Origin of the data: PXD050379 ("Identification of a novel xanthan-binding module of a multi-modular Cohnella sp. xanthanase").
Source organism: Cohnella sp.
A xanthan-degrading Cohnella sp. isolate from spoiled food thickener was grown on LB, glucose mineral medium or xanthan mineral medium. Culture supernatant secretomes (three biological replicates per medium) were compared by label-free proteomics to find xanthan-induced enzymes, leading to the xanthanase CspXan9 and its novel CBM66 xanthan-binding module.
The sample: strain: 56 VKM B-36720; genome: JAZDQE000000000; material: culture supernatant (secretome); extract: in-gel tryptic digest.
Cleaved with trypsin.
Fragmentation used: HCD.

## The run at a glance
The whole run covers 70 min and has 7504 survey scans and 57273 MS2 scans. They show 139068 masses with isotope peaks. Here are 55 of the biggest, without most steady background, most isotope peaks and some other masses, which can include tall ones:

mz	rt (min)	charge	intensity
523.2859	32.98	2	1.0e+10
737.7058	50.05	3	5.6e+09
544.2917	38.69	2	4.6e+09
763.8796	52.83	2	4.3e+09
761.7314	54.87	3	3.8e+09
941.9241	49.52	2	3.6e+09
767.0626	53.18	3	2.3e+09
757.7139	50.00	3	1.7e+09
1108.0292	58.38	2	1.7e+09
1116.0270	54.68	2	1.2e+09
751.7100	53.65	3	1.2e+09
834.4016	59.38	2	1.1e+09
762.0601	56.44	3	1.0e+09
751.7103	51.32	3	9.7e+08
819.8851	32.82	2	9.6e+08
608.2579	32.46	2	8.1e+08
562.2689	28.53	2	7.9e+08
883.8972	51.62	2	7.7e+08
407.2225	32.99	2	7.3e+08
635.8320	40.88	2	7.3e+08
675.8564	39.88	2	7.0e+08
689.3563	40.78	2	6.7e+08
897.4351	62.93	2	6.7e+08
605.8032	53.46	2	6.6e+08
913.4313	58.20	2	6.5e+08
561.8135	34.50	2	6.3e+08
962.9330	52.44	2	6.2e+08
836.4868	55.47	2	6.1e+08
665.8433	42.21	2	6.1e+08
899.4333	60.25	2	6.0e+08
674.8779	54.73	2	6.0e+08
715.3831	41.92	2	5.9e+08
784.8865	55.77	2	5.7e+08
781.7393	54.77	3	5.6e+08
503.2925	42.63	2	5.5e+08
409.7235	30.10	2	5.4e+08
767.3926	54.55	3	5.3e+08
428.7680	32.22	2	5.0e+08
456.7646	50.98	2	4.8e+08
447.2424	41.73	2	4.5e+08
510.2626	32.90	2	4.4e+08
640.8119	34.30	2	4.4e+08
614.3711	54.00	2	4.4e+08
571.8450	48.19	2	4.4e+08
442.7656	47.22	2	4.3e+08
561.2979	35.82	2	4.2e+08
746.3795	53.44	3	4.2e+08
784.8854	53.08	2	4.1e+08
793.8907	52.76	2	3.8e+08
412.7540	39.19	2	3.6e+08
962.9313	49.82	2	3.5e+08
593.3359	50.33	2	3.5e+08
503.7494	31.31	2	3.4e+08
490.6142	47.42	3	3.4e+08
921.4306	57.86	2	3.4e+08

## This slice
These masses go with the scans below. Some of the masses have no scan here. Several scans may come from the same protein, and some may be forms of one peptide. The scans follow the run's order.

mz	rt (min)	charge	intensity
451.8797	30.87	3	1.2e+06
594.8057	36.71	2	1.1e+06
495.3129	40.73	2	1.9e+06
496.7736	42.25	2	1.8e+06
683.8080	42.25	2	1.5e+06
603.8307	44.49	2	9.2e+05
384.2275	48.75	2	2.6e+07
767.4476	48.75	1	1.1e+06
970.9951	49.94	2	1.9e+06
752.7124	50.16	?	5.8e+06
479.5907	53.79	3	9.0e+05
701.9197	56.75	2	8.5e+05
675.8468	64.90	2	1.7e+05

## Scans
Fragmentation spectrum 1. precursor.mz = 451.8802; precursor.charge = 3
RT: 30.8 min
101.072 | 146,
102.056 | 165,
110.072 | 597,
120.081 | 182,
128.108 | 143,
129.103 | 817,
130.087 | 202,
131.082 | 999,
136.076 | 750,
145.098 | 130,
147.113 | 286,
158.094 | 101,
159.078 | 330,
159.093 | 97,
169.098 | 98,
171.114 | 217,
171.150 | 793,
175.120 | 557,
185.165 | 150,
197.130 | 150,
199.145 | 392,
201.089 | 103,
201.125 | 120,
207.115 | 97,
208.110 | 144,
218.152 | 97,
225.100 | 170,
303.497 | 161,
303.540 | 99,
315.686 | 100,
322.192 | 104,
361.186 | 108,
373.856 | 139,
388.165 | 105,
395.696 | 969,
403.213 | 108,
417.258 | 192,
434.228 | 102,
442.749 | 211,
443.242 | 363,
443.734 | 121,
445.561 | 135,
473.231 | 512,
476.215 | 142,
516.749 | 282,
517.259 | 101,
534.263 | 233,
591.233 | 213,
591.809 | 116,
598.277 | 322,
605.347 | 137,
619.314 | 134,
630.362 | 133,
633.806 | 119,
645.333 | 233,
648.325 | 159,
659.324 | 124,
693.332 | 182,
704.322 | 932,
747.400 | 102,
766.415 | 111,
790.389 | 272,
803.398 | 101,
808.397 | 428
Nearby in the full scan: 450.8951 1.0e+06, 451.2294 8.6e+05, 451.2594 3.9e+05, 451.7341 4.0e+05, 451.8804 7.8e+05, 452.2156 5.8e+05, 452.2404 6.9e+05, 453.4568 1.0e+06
Potential peptides: {"SAYSHYEINNR": "99%"}
Protein: Transcriptional regulator (DFP98_10916, A0A3D9JU18, Cohnella phaseoli)
Ion assignments:
175.120  y1
645.333  y5
808.397  y6
473.231  y7 2+
516.749  y8 2+
598.277  y9 2+
633.806  y10 2+
159.078  b2
476.215  b8 2+
158.094  y1-NH3
790.389  y6-H2O
395.696  y6-H2O 2+
131.082  a2
225.100  int SH
388.165  int YSH
102.056  imm. E
110.072  imm. H
136.076  imm. Y

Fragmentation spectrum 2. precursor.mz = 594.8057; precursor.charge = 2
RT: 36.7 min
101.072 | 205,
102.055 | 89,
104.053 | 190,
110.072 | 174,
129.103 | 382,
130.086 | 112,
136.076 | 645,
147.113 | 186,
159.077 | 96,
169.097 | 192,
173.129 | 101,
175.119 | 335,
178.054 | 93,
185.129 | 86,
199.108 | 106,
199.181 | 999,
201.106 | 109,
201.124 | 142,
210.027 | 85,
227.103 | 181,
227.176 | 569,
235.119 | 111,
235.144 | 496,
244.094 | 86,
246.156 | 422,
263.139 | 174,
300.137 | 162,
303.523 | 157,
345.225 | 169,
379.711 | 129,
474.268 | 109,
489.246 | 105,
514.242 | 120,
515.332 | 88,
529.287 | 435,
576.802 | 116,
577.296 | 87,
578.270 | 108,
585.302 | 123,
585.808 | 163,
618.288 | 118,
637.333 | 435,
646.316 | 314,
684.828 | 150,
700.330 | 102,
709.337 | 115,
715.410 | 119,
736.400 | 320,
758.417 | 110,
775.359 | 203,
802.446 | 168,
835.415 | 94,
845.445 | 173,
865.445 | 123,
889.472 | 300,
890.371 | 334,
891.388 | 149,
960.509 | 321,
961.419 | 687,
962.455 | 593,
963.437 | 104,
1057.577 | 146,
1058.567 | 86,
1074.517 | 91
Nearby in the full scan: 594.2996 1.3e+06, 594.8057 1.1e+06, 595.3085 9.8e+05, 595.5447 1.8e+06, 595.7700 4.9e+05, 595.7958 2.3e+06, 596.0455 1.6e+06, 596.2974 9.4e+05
Potential peptides: {"MPASSAEGAVIR": "90%"}
Protein: Lon protease (lon, A0ABT6TDE1, Cohnella hashimotonis)
Ion assignments:
175.119  y1
515.332  y5
715.410  y7
802.446  y8
889.472  y9
960.509  y10
1057.577  y11
529.287  y11 2+
300.137  b3
201.106  a2
585.808  parent-H2O 2+
102.055  imm. E
104.053  imm. M

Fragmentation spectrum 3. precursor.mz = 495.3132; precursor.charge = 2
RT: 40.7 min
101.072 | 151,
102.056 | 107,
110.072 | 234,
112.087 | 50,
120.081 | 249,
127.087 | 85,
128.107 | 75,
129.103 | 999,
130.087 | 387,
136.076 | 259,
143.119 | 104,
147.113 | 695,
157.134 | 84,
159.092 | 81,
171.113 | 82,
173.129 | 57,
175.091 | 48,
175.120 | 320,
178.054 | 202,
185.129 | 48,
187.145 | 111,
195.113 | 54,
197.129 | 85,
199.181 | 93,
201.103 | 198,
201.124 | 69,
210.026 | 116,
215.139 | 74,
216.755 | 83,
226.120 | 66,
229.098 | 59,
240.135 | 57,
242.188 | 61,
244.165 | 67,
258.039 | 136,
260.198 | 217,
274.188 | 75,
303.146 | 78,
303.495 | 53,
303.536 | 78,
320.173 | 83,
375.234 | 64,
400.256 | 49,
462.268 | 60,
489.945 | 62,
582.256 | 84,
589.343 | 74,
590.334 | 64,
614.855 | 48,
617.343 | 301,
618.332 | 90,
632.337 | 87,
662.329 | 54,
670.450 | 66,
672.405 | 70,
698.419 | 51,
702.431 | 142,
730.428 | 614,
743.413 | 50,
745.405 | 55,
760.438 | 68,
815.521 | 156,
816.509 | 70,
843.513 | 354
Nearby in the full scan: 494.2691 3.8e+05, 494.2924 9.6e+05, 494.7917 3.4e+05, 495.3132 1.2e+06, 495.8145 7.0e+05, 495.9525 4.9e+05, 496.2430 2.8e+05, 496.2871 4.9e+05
Potential peptides: {"YRPSILLK": "55%", "none of these": "45%"}
Protein: 3-hydroxyacyl-CoA dehydrogenase NAD-binding domain-containing protein (KB449_11215, A0ABT6TFD5, Cohnella hashimotonis), if the peptide is right
Ion assignments:
147.113  y1
260.198  y2
670.450  y6
320.173  b2
617.343  b5
730.428  b6
843.513  b7
129.103  y1-H2O
130.087  y1-NH3
242.188  y2-H2O
303.146  b2-NH3
702.431  a6
815.521  a7
112.087  imm. R-NH3
136.076  imm. Y

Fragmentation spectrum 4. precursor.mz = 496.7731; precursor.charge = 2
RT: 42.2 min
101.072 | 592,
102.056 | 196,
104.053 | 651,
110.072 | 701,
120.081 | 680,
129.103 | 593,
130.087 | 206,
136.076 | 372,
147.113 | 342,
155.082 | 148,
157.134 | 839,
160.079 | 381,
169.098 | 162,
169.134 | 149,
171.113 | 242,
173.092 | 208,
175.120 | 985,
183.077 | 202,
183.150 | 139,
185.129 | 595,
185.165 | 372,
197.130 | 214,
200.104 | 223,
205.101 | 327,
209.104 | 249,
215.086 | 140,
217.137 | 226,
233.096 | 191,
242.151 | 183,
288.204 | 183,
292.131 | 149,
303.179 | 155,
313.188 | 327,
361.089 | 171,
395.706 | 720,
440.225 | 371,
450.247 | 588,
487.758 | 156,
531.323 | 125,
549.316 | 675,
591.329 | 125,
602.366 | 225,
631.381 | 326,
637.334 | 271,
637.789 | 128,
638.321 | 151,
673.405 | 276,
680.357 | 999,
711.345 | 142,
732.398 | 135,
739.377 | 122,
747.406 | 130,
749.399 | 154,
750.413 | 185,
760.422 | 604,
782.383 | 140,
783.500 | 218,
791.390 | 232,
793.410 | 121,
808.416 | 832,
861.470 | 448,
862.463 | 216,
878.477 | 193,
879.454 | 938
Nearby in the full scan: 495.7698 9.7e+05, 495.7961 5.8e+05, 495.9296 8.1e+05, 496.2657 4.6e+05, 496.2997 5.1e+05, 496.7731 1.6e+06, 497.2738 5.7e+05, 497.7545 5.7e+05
Potential peptides: {"IAQMVFQR": "99%"}
Protein: Deoxyuridine 5'-triphosphate nucleotidohydrolase (dut, A0ABT6THG3, Cohnella hashimotonis)
Ion assignments:
175.120  y1
303.179  y2
450.247  y3
549.316  y4
680.357  y5
808.416  y6
879.454  y7
185.129  b2
313.188  b3
791.390  y6-NH3
157.134  a2
200.104  int AQ
101.072  imm. Q
104.053  imm. M
120.081  imm. F

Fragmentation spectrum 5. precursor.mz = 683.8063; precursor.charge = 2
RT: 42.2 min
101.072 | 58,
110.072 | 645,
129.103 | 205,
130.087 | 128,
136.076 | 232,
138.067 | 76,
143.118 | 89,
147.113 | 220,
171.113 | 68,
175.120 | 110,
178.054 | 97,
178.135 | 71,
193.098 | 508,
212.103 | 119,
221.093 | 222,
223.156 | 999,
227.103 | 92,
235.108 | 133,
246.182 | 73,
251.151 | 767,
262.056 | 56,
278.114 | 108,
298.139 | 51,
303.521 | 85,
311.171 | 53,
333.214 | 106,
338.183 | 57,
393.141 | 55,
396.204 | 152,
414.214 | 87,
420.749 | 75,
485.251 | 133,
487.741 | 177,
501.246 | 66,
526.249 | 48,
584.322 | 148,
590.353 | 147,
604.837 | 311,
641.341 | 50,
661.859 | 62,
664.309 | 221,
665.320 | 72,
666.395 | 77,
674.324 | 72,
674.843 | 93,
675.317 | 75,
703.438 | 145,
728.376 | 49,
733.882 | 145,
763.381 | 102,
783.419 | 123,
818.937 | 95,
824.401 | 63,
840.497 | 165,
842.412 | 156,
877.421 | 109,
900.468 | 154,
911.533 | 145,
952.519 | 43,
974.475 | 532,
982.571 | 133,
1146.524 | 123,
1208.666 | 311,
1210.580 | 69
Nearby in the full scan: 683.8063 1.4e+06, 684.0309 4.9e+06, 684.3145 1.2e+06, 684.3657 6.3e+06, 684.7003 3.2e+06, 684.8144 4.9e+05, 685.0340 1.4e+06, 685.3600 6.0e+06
Potential peptides: {"GYGDPNVYYYR": "99%"}
Protein: Sugar kinase (KB449_10080, A0ABT6TES2, Cohnella hashimotonis)
Ion assignments:
175.120  y1
338.183  y2
501.246  y3
664.309  y4
763.381  y5
877.421  y6
974.475  y7
487.741  y7 2+
1146.524  y9
221.093  b2
278.114  b3
393.141  b4
193.098  a2
311.171  int PNV
136.076  imm. Y
Likely co-fragmented peptide: HIYAVGSNPEAAHLSGISVK (3+, m/z 684.03): y1 147.113, y2 246.182, b2 251.151, y3 333.214, b3 414.214, b4 485.251, b5 584.322, y6 590.353, b6 641.341, y7 703.438, b7 728.376, y8 840.497, b8 842.412, y9 911.533, y10 982.571, y12 1208.666, b12 1210.580

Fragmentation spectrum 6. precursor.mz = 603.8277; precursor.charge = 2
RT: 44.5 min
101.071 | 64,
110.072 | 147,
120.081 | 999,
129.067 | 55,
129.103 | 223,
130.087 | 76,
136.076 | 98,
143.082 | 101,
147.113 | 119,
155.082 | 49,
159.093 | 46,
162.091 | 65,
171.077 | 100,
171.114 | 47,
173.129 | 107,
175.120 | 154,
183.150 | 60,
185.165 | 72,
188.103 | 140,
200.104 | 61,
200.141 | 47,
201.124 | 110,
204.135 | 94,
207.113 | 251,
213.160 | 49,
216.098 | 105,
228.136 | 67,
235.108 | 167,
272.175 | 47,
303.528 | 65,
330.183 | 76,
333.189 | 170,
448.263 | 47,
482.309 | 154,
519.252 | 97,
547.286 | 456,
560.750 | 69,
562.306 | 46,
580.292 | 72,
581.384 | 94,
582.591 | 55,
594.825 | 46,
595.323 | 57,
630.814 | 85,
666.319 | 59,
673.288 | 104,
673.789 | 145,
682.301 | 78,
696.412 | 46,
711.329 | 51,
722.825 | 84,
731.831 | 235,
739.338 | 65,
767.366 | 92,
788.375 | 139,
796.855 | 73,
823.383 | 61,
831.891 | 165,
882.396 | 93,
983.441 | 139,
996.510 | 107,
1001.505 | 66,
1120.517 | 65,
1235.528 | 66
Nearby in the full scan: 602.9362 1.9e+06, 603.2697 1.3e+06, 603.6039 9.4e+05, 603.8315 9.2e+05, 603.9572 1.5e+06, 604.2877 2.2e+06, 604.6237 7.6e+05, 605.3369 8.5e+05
Potential peptides: {"LPGNEDVPLPR": "95%"}
Protein: Deoxyuridine 5'-triphosphate nucleotidohydrolase (dut, A0ABT6THG3, Cohnella hashimotonis)
Ion assignments:
175.120  y1
272.175  y2
482.309  y4
581.384  y5
696.412  y6
996.510  y9
547.286  y10 2+
183.150  a2
594.825  parent-H2O 2+
595.323  parent-NH3 2+

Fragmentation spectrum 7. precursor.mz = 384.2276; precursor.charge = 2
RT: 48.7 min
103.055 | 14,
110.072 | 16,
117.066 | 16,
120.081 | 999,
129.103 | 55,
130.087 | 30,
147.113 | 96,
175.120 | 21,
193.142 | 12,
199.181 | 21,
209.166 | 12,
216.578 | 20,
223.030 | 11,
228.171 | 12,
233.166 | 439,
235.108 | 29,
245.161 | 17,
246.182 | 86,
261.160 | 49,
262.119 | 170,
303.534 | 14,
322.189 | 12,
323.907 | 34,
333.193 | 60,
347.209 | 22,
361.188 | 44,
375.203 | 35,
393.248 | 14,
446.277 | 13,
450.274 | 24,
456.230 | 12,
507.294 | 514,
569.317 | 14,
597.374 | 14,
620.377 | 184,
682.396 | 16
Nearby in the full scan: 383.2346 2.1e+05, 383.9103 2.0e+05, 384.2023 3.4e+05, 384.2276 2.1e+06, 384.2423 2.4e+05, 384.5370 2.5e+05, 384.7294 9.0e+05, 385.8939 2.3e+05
Potential peptides: {"FLGGFVK": "99%"}
Protein: Stage V sporulation protein SpoVM (spoVM, A0ABT6TKS0, Cohnella hashimotonis)
Ion assignments:
147.113  y1
246.182  y2
393.248  y3
450.274  y4
507.294  y5
620.377  y6
261.160  b2
375.203  b4
129.103  y1-H2O
130.087  y1-NH3
228.171  y2-H2O
233.166  a2
347.209  a4
262.119  int GGF
361.188  int GGFV
120.081  imm. F

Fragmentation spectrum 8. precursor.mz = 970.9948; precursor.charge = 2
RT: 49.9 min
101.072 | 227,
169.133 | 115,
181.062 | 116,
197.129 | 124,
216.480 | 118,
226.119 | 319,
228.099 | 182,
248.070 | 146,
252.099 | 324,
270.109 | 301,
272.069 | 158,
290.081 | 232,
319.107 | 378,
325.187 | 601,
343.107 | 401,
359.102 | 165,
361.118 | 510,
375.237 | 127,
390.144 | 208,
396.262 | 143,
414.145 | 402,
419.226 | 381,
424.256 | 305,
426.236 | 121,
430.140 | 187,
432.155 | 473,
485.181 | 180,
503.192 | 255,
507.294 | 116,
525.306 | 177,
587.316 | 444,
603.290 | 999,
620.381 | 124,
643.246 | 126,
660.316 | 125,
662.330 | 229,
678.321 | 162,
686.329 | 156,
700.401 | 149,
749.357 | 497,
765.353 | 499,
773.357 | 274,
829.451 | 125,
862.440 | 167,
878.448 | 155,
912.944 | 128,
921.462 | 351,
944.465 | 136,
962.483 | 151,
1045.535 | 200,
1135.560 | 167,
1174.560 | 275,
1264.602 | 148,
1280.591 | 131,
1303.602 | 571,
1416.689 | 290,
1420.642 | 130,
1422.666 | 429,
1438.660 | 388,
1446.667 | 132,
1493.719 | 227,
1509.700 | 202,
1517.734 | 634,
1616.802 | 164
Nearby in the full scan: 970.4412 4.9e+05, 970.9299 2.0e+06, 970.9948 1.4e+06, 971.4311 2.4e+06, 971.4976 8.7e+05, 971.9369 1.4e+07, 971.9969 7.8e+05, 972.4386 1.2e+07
Potential peptides: {"VPQVTIEETDELPDTVR": "99%"}
Protein: Deoxyuridine 5'-triphosphate nucleotidohydrolase (dut, A0ABT6THG3, Cohnella hashimotonis)
Ion assignments:
375.237  y3
587.316  y5
700.401  y6
829.451  y7
944.465  y8
1174.560  y10
1303.602  y11
1416.689  y12
1517.734  y13
1616.802  y14
921.462  y16 2+
197.129  b2
325.187  b3
424.256  b4
525.306  b5
912.944  y16-NH3 2+
507.294  b5-H2O
620.381  b6-H2O
169.133  a2
396.262  a4
962.483  parent-NH3 2+
426.236  int PQVT
101.072  imm. Q

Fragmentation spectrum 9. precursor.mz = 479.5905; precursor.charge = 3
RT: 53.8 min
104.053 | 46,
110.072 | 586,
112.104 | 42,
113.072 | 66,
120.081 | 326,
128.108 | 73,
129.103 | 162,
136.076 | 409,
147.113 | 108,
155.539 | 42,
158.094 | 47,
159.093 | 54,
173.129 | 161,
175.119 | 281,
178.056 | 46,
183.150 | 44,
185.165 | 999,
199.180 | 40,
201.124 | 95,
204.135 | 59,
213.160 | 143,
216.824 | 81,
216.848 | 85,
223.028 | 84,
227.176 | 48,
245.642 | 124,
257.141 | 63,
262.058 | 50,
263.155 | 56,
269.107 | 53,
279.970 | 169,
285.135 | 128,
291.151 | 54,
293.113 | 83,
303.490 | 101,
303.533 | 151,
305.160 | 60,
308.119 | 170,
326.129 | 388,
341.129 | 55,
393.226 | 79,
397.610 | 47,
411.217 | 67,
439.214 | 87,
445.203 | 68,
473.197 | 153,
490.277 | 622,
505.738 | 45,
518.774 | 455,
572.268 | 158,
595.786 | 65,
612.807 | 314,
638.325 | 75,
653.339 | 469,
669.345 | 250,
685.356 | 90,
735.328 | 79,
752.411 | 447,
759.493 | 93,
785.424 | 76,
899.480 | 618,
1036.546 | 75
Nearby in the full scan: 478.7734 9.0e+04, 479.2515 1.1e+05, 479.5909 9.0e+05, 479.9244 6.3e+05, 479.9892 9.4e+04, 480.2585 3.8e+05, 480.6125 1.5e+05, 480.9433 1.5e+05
Potential peptides: {"VIGMHFVYPAFR": "99%"}
Protein: 3-hydroxyacyl-CoA dehydrogenase NAD-binding domain-containing protein (KB449_11215, A0ABT6TFD5, Cohnella hashimotonis)
Ion assignments:
175.119  y1
393.226  y3
490.277  y4
245.642  y4 2+
653.339  y5
752.411  y6
899.480  y7
1036.546  y8
518.774  y8 2+
612.807  y10 2+
669.345  y11 2+
213.160  b2
685.356  b6
158.094  y1-NH3
305.160  y2-NH3
185.165  a2
257.141  int HF-CO
269.107  int MH
285.135  int HF
326.129  int GMH
439.214  int IGMH
473.197  int GMHF
104.053  imm. M
110.072  imm. H
120.081  imm. F
136.076  imm. Y

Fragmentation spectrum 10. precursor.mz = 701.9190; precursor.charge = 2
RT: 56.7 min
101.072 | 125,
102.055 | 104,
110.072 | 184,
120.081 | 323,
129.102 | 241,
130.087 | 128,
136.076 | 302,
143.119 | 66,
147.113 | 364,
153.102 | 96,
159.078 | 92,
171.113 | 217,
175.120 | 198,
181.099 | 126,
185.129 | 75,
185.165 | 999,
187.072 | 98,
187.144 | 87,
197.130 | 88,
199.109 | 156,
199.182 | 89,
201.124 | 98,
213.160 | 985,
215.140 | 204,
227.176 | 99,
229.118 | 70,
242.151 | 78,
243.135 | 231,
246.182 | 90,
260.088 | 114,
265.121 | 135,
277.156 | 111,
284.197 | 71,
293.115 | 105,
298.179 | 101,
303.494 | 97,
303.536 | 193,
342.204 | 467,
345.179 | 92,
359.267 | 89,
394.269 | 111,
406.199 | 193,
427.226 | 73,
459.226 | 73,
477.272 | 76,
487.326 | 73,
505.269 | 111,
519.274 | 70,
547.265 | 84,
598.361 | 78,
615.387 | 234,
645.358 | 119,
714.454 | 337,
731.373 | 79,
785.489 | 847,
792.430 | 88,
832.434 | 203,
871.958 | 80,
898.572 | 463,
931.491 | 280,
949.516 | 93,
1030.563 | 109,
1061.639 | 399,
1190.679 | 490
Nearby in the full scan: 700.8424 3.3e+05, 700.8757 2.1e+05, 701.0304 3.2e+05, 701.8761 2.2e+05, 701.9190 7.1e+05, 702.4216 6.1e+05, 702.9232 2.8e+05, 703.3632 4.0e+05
Potential peptides: {"VLEYLAVQQLVK": "99%"}
Protein: Lon protease (lon, A0ABT6TDE1, Cohnella hashimotonis)
Ion assignments:
147.113  y1
246.182  y2
359.267  y3
487.326  y4
615.387  y5
714.454  y6
785.489  y7
898.572  y8
1061.639  y9
1190.679  y10
213.160  b2
342.204  b3
505.269  b4
129.102  y1-H2O
130.087  y1-NH3
598.361  y5-NH3
185.165  a2
477.272  a4
143.119  int AV-CO
171.113  int AV
185.129  int LA
215.140  int LE-CO
242.151  int QL
243.135  int LE
265.121  int EY-CO
277.156  int YL
284.197  int LAV
293.115  int EY
406.199  int LEY
101.072  imm. Q
102.055  imm. E
136.076  imm. Y

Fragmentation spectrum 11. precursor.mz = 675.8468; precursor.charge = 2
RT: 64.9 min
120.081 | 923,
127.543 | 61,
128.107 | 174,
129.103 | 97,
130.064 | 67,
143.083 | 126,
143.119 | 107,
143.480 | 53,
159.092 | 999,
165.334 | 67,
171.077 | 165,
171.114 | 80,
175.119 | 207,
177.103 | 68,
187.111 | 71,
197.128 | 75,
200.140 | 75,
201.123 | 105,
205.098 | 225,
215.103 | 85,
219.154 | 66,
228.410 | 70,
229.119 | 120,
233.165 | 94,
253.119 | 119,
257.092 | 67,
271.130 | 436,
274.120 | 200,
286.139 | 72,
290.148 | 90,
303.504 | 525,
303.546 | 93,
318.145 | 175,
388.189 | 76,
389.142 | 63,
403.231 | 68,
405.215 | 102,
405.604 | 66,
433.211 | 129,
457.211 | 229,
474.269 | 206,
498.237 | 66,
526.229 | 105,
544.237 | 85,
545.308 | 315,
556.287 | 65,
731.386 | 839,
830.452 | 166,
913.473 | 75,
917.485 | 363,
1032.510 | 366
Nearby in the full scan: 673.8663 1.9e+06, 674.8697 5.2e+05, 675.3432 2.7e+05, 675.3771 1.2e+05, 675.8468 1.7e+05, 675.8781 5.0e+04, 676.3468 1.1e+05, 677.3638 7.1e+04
Potential peptides: {"FGLDSVWAALDR with an M+1 precursor": "99%"}
Protein: 3-hydroxyacyl-CoA dehydrogenase NAD-binding domain-containing protein (KB449_11215, A0ABT6TFD5, Cohnella hashimotonis)
Ion assignments:
175.119  y1
290.148  y2
403.231  y3
474.269  y4
545.308  y5
731.386  y6
830.452  y7
917.485  y8
1032.510  y9
205.098  b2
433.211  b4
177.103  a2
405.215  a4
143.083  int AA
143.119  int GL-CO
171.114  int GL
201.123  int LD-CO
229.119  int LD
286.139  int GLD
120.081  imm. F
159.092  imm. W

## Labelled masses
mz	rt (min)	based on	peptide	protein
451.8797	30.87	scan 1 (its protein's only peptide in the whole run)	SAYSHYEINNR	Transcriptional regulator (A0A3D9JU18) (rests on one peptide)
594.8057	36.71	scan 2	MPASSAEGAVIR	lon
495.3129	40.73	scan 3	YRPSILLK (uncertain)	3-hydroxyacyl-CoA dehydrogenase NAD-binding domain-containing protein (A0ABT6TFD5), if the peptide is right
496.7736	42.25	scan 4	IAQMVFQR	dut
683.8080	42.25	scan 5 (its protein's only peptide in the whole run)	GYGDPNVYYYR	Sugar kinase (A0ABT6TES2) (rests on one peptide)
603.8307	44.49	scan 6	LPGNEDVPLPR	dut
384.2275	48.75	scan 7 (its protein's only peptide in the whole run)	FLGGFVK	spoVM (rests on one peptide)
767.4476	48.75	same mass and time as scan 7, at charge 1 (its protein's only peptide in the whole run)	FLGGFVK	spoVM (rests on one peptide)
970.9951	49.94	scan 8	VPQVTIEETDELPDTVR	dut
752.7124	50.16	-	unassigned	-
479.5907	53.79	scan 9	VIGMHFVYPAFR	3-hydroxyacyl-CoA dehydrogenase NAD-binding domain-containing protein (A0ABT6TFD5)
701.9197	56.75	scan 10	VLEYLAVQQLVK	lon
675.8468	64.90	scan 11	FGLDSVWAALDR with an M+1 precursor	3-hydroxyacyl-CoA dehydrogenase NAD-binding domain-containing protein (A0ABT6TFD5)

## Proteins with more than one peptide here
- Scans 2 and 10: 2 peptides of Lon protease (lon, A0ABT6TDE1, Cohnella hashimotonis). These scans cover residues 281-292 and 334-345 of its 807 residues.
- Scans 4, 6 and 8: 3 peptides of Deoxyuridine 5'-triphosphate nucleotidohydrolase (dut, A0ABT6THG3, Cohnella hashimotonis). These scans cover residues 9-19 and 113-137 of its 147 residues.
- Scans 9 and 11: 2 peptides of 3-hydroxyacyl-CoA dehydrogenase NAD-binding domain-containing protein (KB449_11215, A0ABT6TFD5, Cohnella hashimotonis). These scans cover residues 135-146 and 235-246 of its 290 residues. Scan 3 may belong here too.